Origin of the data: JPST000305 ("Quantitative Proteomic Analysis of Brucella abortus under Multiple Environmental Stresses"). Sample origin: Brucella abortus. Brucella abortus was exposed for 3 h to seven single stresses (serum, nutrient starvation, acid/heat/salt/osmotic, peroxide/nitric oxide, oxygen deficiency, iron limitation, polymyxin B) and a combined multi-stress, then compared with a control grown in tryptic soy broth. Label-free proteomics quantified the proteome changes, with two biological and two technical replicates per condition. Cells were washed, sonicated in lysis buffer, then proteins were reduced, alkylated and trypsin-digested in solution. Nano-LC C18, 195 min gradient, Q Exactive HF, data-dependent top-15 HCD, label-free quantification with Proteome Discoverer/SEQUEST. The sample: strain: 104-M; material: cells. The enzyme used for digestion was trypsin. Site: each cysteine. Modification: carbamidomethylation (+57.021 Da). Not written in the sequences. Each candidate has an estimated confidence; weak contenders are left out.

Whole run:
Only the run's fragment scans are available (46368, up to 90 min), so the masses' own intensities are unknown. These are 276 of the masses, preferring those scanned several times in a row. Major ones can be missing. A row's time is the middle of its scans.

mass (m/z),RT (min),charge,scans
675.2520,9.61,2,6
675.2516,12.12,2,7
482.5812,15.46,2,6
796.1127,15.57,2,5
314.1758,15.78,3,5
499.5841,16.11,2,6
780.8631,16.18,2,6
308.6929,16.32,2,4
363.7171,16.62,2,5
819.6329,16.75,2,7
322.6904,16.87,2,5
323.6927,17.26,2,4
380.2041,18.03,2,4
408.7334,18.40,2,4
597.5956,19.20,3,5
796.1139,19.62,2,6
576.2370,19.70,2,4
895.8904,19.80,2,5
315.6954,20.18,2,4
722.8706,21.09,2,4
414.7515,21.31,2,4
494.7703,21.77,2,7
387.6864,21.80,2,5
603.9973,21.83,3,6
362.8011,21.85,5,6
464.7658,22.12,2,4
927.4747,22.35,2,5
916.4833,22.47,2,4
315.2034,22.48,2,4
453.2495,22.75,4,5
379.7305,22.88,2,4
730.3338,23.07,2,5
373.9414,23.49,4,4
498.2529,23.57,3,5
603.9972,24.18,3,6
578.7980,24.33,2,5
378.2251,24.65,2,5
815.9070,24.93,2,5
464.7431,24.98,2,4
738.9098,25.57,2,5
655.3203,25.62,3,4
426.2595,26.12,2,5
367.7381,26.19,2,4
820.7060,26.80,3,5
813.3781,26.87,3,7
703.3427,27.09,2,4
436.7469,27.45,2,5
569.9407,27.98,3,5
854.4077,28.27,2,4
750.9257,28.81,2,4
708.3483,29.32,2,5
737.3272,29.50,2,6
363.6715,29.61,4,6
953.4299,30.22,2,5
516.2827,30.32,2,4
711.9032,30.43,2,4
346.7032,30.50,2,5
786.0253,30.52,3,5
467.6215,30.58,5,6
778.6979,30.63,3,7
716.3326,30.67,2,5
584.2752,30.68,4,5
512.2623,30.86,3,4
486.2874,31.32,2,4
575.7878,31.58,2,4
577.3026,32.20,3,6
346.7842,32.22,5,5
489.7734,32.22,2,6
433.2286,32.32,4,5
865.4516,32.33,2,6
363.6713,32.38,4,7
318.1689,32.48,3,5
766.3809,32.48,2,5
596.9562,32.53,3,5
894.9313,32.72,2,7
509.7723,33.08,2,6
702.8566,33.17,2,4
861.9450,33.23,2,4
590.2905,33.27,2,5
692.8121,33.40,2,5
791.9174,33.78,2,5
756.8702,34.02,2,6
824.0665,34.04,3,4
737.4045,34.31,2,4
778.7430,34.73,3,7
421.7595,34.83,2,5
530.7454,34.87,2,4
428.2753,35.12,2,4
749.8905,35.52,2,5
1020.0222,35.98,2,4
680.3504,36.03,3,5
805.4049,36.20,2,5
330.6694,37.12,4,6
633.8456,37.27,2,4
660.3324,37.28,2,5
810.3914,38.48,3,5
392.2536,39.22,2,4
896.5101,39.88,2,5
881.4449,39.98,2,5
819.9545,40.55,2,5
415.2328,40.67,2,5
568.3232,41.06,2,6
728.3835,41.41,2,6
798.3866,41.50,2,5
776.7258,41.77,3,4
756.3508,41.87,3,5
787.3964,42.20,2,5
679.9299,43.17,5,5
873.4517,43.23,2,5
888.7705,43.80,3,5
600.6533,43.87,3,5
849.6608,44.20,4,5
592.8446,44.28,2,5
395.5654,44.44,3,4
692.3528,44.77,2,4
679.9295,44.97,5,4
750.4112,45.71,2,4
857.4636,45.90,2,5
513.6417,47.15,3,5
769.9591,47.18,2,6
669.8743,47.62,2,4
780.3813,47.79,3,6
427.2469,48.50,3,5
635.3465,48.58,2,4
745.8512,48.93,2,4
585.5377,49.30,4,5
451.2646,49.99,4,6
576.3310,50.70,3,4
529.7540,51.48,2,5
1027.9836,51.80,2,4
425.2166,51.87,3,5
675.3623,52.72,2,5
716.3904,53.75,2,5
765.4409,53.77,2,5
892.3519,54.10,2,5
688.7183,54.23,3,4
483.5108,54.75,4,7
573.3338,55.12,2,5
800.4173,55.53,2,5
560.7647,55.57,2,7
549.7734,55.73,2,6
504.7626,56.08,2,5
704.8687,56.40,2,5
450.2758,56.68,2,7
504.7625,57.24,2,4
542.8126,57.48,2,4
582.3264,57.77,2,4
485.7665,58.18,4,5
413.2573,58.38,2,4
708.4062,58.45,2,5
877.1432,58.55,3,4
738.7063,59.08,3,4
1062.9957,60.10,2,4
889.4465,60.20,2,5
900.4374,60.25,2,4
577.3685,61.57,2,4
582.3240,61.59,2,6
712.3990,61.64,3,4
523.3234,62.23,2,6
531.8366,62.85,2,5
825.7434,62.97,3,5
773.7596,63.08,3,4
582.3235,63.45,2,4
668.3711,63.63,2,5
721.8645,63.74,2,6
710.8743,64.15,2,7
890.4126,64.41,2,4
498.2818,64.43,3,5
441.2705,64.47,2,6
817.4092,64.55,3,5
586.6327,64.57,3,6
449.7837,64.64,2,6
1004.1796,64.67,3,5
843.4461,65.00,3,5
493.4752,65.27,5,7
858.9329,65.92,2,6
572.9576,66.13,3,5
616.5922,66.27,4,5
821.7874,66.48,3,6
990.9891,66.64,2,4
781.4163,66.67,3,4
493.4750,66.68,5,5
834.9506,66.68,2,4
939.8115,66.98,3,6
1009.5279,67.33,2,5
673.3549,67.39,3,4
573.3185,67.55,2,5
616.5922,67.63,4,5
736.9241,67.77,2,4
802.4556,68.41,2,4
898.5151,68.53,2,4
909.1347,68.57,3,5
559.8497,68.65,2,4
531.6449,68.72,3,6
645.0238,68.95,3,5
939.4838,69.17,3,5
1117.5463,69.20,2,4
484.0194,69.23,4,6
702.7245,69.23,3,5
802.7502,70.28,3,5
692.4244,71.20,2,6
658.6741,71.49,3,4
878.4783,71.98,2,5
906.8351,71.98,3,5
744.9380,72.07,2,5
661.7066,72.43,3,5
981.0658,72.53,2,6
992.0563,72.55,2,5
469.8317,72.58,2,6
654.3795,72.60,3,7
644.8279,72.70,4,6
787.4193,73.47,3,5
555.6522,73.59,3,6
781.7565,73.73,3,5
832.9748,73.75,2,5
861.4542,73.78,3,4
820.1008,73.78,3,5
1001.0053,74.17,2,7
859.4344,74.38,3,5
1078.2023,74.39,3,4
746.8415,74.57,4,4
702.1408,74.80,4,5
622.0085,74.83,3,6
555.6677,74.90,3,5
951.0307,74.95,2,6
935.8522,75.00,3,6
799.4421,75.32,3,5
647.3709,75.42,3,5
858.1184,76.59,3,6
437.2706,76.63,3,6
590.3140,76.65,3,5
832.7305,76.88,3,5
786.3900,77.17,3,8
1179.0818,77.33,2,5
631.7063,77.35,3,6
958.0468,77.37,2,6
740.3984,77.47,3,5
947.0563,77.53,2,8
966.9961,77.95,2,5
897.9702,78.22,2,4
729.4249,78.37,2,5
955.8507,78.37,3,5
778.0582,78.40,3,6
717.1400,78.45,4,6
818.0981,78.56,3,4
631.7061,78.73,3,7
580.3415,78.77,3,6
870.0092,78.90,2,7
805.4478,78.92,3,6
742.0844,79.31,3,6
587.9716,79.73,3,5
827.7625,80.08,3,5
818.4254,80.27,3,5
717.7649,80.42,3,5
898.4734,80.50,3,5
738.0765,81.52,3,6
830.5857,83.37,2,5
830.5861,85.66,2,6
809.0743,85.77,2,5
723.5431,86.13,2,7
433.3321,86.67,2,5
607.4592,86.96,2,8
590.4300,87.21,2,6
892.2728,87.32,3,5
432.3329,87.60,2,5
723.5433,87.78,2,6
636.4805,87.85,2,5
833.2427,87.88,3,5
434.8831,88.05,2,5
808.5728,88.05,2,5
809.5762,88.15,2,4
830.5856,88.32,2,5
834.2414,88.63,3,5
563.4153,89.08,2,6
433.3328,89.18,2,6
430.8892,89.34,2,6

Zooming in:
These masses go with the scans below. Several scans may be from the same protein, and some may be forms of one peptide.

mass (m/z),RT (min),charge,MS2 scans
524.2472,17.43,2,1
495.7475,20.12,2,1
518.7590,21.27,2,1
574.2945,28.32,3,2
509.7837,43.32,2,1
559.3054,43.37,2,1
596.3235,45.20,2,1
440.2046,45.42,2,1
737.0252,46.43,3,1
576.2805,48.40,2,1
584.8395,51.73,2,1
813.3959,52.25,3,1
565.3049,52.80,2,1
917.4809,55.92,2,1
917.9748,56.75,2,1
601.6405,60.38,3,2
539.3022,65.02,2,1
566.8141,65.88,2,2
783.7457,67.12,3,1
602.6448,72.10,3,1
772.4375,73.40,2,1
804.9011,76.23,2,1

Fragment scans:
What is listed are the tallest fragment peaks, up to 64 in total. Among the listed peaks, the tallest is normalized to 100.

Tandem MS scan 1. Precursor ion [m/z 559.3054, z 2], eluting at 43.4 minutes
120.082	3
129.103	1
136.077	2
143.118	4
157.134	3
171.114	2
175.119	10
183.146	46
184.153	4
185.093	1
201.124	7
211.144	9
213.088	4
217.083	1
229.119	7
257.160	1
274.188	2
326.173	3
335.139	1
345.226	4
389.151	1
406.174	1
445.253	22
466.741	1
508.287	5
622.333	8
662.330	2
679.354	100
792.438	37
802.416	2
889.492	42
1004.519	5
Peak assignments: 175.119 (y1), 274.188 (y2), 345.226 (y3), 508.287 (y4), 622.333 (y5), 679.354 (y6), 792.438 (y7), 889.492 (y8), 445.253 (y8++), 1004.519 (y9), 229.119 (b2), 326.173 (b3), 257.160 (y2-NH3), 662.330 (y6-NH3), 201.124 (a2), 143.118 (int. IG-CO), 171.114 (int. IG), 185.093 (int. DP-CO), 211.144 (int. PI), 213.088 (int. DP), 406.174 (int. GNYA), 136.077 (immonium Y)
Rank 1: IDPIGNYAVR [99%]

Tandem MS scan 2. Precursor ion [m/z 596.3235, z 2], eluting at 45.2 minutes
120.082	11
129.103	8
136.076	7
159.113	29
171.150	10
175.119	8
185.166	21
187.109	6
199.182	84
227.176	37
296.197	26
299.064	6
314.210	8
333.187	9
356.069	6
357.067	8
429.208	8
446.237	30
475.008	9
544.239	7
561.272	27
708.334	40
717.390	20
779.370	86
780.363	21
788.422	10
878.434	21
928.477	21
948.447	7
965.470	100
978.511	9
Peak assignments: 446.237 (y4), 708.334 (y6), 779.370 (y7), 878.434 (y8), 965.470 (y9), 227.176 (b2), 314.210 (b3), 129.103 (y1-H2O), 429.208 (y4-NH3), 544.239 (y5-NH3), 948.447 (y9-NH3), 296.197 (b3-H2O), 199.182 (a2), 159.113 (int. SV-CO), 187.109 (int. SV), 120.082 (immonium F)
Rank 1: LLSVAFDNGQK [99%]

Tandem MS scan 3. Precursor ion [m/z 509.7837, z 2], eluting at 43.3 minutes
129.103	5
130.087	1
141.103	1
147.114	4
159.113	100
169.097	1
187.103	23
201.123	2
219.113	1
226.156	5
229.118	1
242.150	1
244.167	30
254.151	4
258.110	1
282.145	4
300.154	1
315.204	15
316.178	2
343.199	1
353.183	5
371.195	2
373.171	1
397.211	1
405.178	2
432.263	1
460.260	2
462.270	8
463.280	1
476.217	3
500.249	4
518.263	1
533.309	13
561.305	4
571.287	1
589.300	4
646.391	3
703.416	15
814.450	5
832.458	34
Peak assignments: 147.114 (y1), 244.167 (y2), 315.204 (y3), 462.270 (y4), 533.309 (y5), 646.391 (y6), 703.416 (y7), 832.458 (y8), 373.171 (b4), 129.103 (y1-H2O), 130.087 (y1-NH3), 226.156 (y2-H2O), 814.450 (y8-H2O), 169.097 (b2-H2O), 159.113 (a2), 201.123 (int. VE-CO), 219.113 (int. AF), 229.118 (int. VE), 242.150 (int. GIA), 282.145 (int. EGI-H2O), 300.154 (int. EGI), 371.195 (int. EGIA)
Rank 1: SVEGIAFAPK [99%]

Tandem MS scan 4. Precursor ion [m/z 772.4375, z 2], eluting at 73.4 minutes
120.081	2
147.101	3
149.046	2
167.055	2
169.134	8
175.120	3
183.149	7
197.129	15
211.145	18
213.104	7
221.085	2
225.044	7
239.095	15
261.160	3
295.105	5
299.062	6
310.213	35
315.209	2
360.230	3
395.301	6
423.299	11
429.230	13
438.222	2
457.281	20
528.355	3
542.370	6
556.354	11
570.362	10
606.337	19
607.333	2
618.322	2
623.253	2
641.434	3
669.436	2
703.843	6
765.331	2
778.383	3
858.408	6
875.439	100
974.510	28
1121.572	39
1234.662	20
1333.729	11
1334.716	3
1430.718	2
Peak assignments: 175.120 (y1), 606.337 (y5), 778.383 (y7), 875.439 (y8), 438.222 (y8++), 974.510 (y9), 1121.572 (y10), 1234.662 (y11), 1333.729 (y12), 211.145 (b2), 310.213 (b3), 423.299 (b4), 570.362 (b5), 669.436 (b6), 858.408 (y8-NH3), 183.149 (a2), 395.301 (a4), 542.370 (a5), 169.134 (int. PV-CO), 197.129 (int. PV), 261.160 (int. LF), 360.230 (int. VLF), 457.281 (int. PVLF), 556.354 (int. PVLFV), 120.081 (immonium F)
Rank 1: LPVLFVPGDVFANR [99%]

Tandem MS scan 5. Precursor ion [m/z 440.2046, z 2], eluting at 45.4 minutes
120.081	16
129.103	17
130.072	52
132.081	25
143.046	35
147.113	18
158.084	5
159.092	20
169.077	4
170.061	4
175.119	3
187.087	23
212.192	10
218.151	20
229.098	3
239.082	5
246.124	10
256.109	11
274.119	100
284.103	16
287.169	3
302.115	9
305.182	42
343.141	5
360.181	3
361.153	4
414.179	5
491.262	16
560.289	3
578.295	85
Peak assignments: 147.113 (y1), 218.151 (y2), 305.182 (y3), 491.262 (y4), 578.295 (y5), 302.115 (b2), 129.103 (y1-H2O), 287.169 (y3-H2O), 560.289 (y5-H2O), 284.103 (b2-H2O), 274.119 (a2), 361.153 (a3), 159.092 (immonium W)
Rank 1: DWSWSAK [99%]

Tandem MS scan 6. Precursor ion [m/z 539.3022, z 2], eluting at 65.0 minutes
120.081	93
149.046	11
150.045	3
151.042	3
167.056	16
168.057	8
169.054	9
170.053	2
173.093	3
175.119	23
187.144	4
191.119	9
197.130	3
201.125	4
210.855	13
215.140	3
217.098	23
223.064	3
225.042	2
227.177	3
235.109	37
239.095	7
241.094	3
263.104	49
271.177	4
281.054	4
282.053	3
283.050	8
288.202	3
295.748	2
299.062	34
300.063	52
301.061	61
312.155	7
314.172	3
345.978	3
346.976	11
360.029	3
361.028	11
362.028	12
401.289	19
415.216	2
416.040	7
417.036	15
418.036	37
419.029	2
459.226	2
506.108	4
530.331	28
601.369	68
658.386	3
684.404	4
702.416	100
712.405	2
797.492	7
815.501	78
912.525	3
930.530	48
Peak assignments: 175.119 (y1), 288.202 (y2), 401.289 (y3), 530.331 (y4), 601.369 (y5), 702.416 (y6), 815.501 (y7), 930.530 (y8), 263.104 (b2), 271.177 (y2-NH3), 684.404 (y6-H2O), 797.492 (y7-H2O), 912.525 (y8-H2O), 459.226 (b4-H2O), 235.109 (a2), 173.093 (int. TA), 187.144 (int. LT-CO), 197.130 (int. LT-H2O), 215.140 (int. LT), 227.177 (int. LL), 314.172 (int. AEL), 120.081 (immonium F)
Rank 1: FDLTAELLR [99%]

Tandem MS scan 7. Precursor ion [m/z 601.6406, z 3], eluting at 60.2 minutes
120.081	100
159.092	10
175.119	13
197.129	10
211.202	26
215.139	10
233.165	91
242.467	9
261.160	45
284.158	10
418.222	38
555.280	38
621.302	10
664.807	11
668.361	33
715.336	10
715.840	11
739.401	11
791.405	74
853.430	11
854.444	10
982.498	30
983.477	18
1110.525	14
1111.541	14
Peak assignments: 175.119 (y1), 418.222 (y3), 555.280 (y4), 668.361 (y5), 739.401 (y6), 853.430 (y7), 982.498 (y8), 1110.525 (y9), 621.302 (y10++), 664.807 (y11++), 715.336 (y12++), 261.160 (b2), 233.165 (a2), 197.129 (int. IT-H2O), 215.139 (int. IT), 120.081 (immonium F), 159.092 (immonium W), 715.840 (y12++ 13C)
Rank 1: FLITSMQENALHGWR [99%]

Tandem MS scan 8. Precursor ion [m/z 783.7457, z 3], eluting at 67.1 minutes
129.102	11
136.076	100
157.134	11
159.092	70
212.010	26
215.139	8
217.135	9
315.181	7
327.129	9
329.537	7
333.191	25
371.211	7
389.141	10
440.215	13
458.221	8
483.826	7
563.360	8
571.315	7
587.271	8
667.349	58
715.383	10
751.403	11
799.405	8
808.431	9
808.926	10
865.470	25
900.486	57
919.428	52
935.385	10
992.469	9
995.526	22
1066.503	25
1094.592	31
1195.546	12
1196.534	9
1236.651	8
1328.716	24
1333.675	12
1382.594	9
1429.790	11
Peak assignments: 333.191 (y2), 900.486 (y7), 1328.716 (y12), 1429.790 (y13), 715.383 (y13++), 808.431 (y14++), 129.102 (y1-H2O), 315.181 (y2-H2O), 389.141 (b4-H2O), 215.139 (int. TL), 136.076 (immonium Y), 159.092 (immonium W), 808.926 (y14++ 13C)
Rank 1: YN(deam)GATLIWTGTAAKPVELEWK [80%]

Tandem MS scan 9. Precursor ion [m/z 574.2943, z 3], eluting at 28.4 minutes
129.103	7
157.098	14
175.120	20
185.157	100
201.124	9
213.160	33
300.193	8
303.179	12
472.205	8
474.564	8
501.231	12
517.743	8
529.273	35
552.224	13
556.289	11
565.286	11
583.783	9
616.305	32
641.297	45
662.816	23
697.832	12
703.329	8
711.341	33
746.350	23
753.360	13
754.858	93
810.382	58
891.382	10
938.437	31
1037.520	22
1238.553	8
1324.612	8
Peak assignments: 175.120 (y1), 303.179 (y2), 529.273 (y4), 616.305 (y5), 753.360 (y6), 810.382 (y7), 938.437 (y8), 1037.520 (y9), 583.783 (y10++), 1324.612 (y12), 662.816 (y12++), 711.341 (y13++), 474.564 (y13+++), 754.858 (y14++), 213.160 (b2), 300.193 (b3), 746.350 (y14-NH3++), 201.124 (int. LS)
Rank 1: VLSPSAEVQGHSPEQR [99%]

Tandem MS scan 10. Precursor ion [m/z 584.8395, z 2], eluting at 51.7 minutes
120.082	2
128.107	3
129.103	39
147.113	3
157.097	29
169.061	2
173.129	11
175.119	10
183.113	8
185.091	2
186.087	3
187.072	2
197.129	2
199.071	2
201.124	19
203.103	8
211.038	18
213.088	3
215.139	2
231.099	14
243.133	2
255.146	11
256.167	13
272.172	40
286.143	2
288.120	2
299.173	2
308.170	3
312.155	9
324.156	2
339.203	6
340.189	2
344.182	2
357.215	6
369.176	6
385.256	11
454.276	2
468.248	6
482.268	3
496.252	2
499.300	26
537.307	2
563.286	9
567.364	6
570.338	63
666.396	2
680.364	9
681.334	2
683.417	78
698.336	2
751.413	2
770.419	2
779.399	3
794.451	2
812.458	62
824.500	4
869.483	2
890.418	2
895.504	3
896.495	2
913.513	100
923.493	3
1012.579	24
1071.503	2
Peak assignments: 175.119 (y1), 272.172 (y2), 385.256 (y3), 499.300 (y4), 570.338 (y5), 683.417 (y6), 812.458 (y7), 913.513 (y8), 1012.579 (y9), 157.097 (b2), 256.167 (b3), 357.215 (b4), 255.146 (y2-NH3), 666.396 (y6-NH3), 794.451 (y7-H2O), 895.504 (y8-H2O), 339.203 (b4-H2O), 468.248 (b5-H2O), 129.103 (a2), 173.129 (int. VT-CO), 183.113 (int. VT-H2O), 186.087 (int. AN), 201.124 (int. VT), 203.103 (int. TE-CO), 213.088 (int. TE-H2O), 215.139 (int. EL-CO), 231.099 (int. TE), 243.133 (int. EL), 299.173 (int. LAN), 344.182 (int. TEL)
Rank 1: GVVTELANIPR [99%]

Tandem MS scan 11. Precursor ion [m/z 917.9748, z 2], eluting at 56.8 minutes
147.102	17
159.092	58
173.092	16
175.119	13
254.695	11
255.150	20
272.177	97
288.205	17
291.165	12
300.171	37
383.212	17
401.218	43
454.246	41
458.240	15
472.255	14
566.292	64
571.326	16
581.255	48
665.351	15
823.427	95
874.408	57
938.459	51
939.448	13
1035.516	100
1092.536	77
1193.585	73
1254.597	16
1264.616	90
Peak assignments: 291.165 (y3), 566.292 (y6), 665.351 (y7), 823.427 (y9), 938.459 (y10), 1035.516 (y11), 1092.536 (y12), 1193.585 (y13), 1264.616 (y14), 300.171 (b2), 401.218 (b3), 472.255 (b4), 571.326 (b5), 383.212 (b3-H2O), 454.246 (b4-H2O), 272.177 (a2), 173.092 (int. TA), 159.092 (immonium W)
Rank 1: WITAVATGPN(deam)GTVGFASGK [98%]

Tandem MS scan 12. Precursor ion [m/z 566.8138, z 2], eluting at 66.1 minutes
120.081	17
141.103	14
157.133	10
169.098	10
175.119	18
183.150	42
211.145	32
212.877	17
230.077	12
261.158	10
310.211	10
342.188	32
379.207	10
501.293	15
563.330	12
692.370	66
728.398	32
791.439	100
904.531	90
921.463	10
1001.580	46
Peak assignments: 175.119 (y1), 563.330 (y4), 692.370 (y5), 791.439 (y6), 904.531 (y7), 1001.580 (y8), 501.293 (y8++), 342.188 (b3), 183.150 (int. PL-CO), 211.145 (int. PL), 261.158 (int. FL), 310.211 (int. PLV), 120.081 (immonium F)
Rank 1: MPLVEQFLR [99%]

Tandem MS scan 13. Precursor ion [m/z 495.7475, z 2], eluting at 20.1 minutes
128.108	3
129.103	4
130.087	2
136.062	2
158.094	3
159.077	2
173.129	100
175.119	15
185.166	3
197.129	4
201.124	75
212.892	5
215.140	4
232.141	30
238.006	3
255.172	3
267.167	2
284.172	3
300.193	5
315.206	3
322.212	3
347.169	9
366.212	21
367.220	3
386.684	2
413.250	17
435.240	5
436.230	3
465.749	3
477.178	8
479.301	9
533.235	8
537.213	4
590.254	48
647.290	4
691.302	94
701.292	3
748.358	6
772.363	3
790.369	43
Peak assignments: 175.119 (y1), 232.141 (y2), 347.169 (y3), 533.235 (y5), 590.254 (y6), 691.302 (y7), 790.369 (y8), 201.124 (b2), 300.193 (b3), 158.094 (y1-NH3), 772.363 (y8-H2O), 386.684 (y8-H2O++), 173.129 (a2), 159.077 (int. TG)
Rank 1: SLVTGGEDGR [99%]

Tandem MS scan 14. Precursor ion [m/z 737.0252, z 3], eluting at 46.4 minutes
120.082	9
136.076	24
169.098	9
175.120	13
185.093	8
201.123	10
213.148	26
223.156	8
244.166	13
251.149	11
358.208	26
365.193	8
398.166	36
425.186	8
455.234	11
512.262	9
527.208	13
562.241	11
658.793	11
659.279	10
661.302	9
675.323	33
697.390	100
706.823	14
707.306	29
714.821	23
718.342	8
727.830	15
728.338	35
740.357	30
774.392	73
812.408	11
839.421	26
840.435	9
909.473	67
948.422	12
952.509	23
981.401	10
Peak assignments: 244.166 (y2), 358.208 (y3), 697.390 (y6), 812.408 (y7), 909.473 (y8), 455.234 (y8++), 718.342 (y14++), 251.149 (b2), 365.193 (b3), 512.262 (b4), 675.323 (b5), 774.392 (b6), 661.302 (y13-NH3++), 223.156 (a2), 169.098 (int. PA), 398.166 (int. PAGGD), 527.208 (int. PAGGDE), 562.241 (int. HNFY), 120.082 (immonium F), 136.076 (immonium Y)
Rank 1: IHNFYVPAGGDEPDPEINPK [99%]

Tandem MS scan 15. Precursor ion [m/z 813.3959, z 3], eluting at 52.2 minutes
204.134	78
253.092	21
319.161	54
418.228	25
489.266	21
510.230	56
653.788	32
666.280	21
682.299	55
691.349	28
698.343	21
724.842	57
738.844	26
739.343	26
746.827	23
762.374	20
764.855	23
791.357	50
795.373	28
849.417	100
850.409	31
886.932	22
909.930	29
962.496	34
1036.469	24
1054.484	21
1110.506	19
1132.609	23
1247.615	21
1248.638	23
Peak assignments: 204.134 (y2), 319.161 (y3), 418.228 (y4), 489.266 (y5), 691.349 (y7), 762.374 (y8), 849.417 (y9), 962.496 (y10), 1132.609 (y12), 1247.615 (y13), 886.932 (y18++), 666.280 (b6), 1054.484 (b10), 653.788 (b12++), 682.299 (b13++), 738.844 (b14++), 795.373 (b15++), 909.930 (b18++), 1036.469 (b10-H2O), 253.092 (int. HD), 739.343 (b14++ 13C)
Rank 1: LDDGHQTSTVHDGLLSAAMAVDGK [99%]

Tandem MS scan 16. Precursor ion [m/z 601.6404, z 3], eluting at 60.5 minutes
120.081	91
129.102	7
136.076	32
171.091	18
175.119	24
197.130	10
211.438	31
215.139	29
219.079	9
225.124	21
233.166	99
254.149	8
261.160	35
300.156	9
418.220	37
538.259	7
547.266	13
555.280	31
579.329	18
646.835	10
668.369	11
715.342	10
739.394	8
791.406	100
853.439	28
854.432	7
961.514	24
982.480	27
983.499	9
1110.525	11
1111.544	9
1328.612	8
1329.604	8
Same precursor as scan 7 and at about the same time. Shared peaks include scan 7's y3, y4, y5, y6, y7, y8, y9 and y12++.
Peak assignments: 175.119 (y1), 418.220 (y3), 555.280 (y4), 668.369 (y5), 739.394 (y6), 853.439 (y7), 982.480 (y8), 1110.525 (y9), 1328.612 (y11), 715.342 (y12++), 261.160 (b2), 538.259 (y4-NH3), 547.266 (y9-NH3++), 233.166 (a2), 197.130 (int. IT-H2O), 215.139 (int. IT), 219.079 (int. SM), 120.081 (immonium F)
Rank 1: FLITSMQENALHGWR [99%]
Another precursor seems to contribute: ELGLPDSFIGR, 2+, precursor 602.32. Ions: 300.156 (b3), 579.329 (y5), 791.406 (y7), 961.514 (y9)

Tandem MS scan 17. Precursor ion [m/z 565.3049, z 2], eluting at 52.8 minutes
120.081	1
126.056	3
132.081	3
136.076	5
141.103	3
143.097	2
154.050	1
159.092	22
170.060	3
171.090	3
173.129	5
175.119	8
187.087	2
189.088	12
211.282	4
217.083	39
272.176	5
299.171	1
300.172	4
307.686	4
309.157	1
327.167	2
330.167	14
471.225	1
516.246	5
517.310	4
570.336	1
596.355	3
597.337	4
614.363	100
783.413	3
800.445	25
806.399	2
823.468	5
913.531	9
Peak assignments: 175.119 (y1), 517.310 (y4), 614.363 (y5), 307.686 (y5++), 800.445 (y6), 913.531 (y7), 217.083 (b2), 330.167 (b3), 516.246 (b4), 596.355 (y5-H2O), 597.337 (y5-NH3), 299.171 (y5-NH3++), 783.413 (y6-NH3), 189.088 (a2), 272.176 (int. LW-CO), 300.172 (int. LW), 309.157 (int. PTQ-H2O), 327.167 (int. PTQ), 159.092 (immonium W)
Rank 1: SELWPTQLR [99%]

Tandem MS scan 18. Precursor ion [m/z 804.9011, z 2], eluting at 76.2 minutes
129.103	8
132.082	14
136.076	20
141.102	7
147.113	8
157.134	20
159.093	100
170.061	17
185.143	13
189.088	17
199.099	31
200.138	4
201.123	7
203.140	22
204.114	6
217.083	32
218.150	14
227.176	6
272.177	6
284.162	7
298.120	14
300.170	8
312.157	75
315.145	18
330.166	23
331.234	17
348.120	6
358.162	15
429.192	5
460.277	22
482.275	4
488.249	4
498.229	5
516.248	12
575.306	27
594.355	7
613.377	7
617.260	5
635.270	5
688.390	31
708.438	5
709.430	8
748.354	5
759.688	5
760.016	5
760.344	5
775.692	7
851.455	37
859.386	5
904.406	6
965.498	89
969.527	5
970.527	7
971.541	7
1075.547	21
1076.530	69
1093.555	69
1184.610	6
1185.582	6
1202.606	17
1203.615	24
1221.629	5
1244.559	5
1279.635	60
Peak assignments: 147.113 (y1), 218.150 (y2), 331.234 (y3), 460.277 (y4), 575.306 (y5), 688.390 (y6), 851.455 (y7), 965.498 (y8), 1093.555 (y9), 1279.635 (y10), 217.083 (b2), 330.166 (b3), 516.248 (b4), 129.103 (y1-H2O), 200.138 (y2-H2O), 201.123 (y2-NH3), 1075.547 (y9-H2O), 1076.530 (y9-NH3), 312.157 (b3-H2O), 189.088 (a2), 488.249 (a4), 272.177 (int. LW-CO), 300.170 (int. LW), 315.145 (int. WQ), 358.162 (int. LDE), 429.192 (int. WQN), 136.076 (immonium Y), 159.093 (immonium W)
Rank 1: DTLWQNYLDELAK [99%]

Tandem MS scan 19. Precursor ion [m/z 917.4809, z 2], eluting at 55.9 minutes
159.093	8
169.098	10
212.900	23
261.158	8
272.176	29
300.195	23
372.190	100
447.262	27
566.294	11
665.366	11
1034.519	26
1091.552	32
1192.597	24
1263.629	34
Against scan 11, the neutral mass is about 0.99 Da lighter. Recurring here: that scan's y6 and y7. Moved by the same mass: that scan's y11 to 1034.519, y12 to 1091.552, y13 to 1192.597, y14 to 1263.629.
Peak assignments: 566.294 (y6), 665.366 (y7), 1034.519 (y11), 1091.552 (y12), 1192.597 (y13), 1263.629 (y14), 272.176 (a2), 372.190 (int. NGTV), 159.093 (immonium W)
Rank 1: WITAVATGPNGTVGFASGK [90%]

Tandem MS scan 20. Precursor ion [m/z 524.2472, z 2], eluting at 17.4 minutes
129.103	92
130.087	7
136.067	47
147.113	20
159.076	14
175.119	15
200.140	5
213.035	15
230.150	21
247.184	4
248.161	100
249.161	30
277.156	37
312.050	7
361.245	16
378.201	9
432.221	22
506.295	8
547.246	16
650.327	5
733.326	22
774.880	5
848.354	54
Peak assignments: 175.119 (y1), 432.221 (y4), 547.246 (y5), 733.326 (y6), 848.354 (y7), 200.140 (b2)
Rank 1: AKDWDAADR [99%]

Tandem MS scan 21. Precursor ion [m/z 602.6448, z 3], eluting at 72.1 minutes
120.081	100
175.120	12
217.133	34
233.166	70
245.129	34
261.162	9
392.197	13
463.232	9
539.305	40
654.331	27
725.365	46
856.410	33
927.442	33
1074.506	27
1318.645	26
Peak assignments: 175.120 (y1), 539.305 (y5), 654.331 (y6), 725.365 (y7), 856.410 (y8), 927.442 (y9), 1074.506 (y10), 1318.645 (y12), 261.162 (b2), 233.166 (a2), 217.133 (int. PF-CO), 245.129 (int. PF), 392.197 (int. PFF), 463.232 (int. PFFA), 120.081 (immonium F)
Rank 1: FIGGIPFFAMADGAVHR [99%]

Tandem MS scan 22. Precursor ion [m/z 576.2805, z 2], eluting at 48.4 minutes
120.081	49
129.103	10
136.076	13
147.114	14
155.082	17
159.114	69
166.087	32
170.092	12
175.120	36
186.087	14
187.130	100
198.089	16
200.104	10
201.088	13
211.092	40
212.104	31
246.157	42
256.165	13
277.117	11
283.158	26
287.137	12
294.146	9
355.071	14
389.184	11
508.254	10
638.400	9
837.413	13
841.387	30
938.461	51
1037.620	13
Peak assignments: none
Rank 1: no peptide assigned

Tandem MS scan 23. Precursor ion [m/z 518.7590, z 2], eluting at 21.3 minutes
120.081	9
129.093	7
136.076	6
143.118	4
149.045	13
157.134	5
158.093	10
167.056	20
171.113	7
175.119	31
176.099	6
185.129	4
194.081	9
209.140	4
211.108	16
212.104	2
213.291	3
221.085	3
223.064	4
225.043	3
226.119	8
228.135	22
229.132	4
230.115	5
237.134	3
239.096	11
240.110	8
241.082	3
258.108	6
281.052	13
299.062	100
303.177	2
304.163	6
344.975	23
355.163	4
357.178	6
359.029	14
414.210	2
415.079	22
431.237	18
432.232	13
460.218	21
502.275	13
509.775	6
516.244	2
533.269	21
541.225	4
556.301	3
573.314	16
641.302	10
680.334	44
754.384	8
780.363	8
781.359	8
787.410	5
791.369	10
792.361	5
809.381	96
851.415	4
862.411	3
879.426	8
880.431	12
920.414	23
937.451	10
Peak assignments: 175.119 (y1), 304.163 (y2), 533.269 (y4), 680.334 (y5), 809.381 (y6), 228.135 (b2), 357.178 (b3), 158.093 (y1-NH3), 414.210 (y3-H2O), 516.244 (y4-NH3), 791.369 (y6-H2O), 792.361 (y6-NH3), 920.414 (y7-NH3), 460.218 (y7-H2O++), 211.108 (b2-NH3), 212.104 (int. TQ-H2O), 230.115 (int. TQ), 258.108 (int. QE), 120.081 (immonium F)
Rank 1: VQEFTQER [99%]

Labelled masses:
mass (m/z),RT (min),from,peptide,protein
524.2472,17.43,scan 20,AKDWDAADR,xth-2
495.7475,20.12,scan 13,SLVTGGEDGR,WD-repeat family protein (Q579K1)
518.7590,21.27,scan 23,VQEFTQER,WD-repeat family protein (Q579K1)
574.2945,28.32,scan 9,VLSPSAEVQGHSPEQR,Gamma-butyrobetaine hydroxylase-like N-terminal domain-containing protein (Q57DG2)
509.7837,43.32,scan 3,SVEGIAFAPK,WD-repeat family protein (Q579K1)
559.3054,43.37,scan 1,IDPIGNYAVR,Gamma-butyrobetaine hydroxylase-like N-terminal domain-containing protein (Q57DG2)
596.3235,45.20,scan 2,LLSVAFDNGQK,Gamma-butyrobetaine hydroxylase-like N-terminal domain-containing protein (Q57DG2)
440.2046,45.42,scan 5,DWSWSAK,WD-repeat family protein (Q579K1)
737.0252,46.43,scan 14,IHNFYVPAGGDEPDPEINPK,xth-2
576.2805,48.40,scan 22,unknown,-
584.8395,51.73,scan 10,GVVTELANIPR,WD-repeat family protein (Q579K1)
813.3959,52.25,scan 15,LDDGHQTSTVHDGLLSAAMAVDGK,WD-repeat family protein (Q579K1)
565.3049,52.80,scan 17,SELWPTQLR,Gamma-butyrobetaine hydroxylase-like N-terminal domain-containing protein (Q57DG2)
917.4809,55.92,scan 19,WITAVATGPNGTVGFASGK,WD-repeat family protein (Q579K1)
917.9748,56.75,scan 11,WITAVATGPN(deam)GTVGFASGK,WD-repeat family protein (Q579K1)
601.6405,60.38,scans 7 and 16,FLITSMQENALHGWR,WD-repeat family protein (Q579K1)
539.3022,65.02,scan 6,FDLTAELLR,Gamma-butyrobetaine hydroxylase-like N-terminal domain-containing protein (Q57DG2)
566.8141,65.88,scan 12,MPLVEQFLR,xth-2
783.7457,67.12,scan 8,YN(deam)GATLIWTGTAAKPVELEWK (uncertain),"WD-repeat family protein (Q579K1), if the peptide is right"
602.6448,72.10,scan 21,FIGGIPFFAMADGAVHR,WD-repeat family protein (Q579K1)
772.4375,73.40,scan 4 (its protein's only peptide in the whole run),LPVLFVPGDVFANR,iolD (rests on one peptide)
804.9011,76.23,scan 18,DTLWQNYLDELAK,Gamma-butyrobetaine hydroxylase-like N-terminal domain-containing protein (Q57DG2)

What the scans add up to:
- Scans 1, 2, 6, 9, 17 and 18: 6 peptides of Gamma-butyrobetaine hydroxylase-like N-terminal domain-containing protein (BruAb1_0965, Q57DG2). These scans cover residues 2-10, 17-52, 66-75 and 100-112 of its 119 residues.
- Scans 3, 5, 7, 10, 11, 13, 15, 16, 19, 21 and 23: 9 peptides of WD-repeat family protein (BruAb2_0246, Q579K1). These scans cover residues 18-68, 76-86, 88-106, 117-134, 177-191 and 209-215 of its 324 residues. Scan 8 may belong here too.
- Scans 12, 14 and 20: 3 peptides of Xth-2, exodeoxyribonuclease III (xth-2, Q57AQ1). These scans cover residues 17-25, 106-125 and 215-223 of its 268 residues.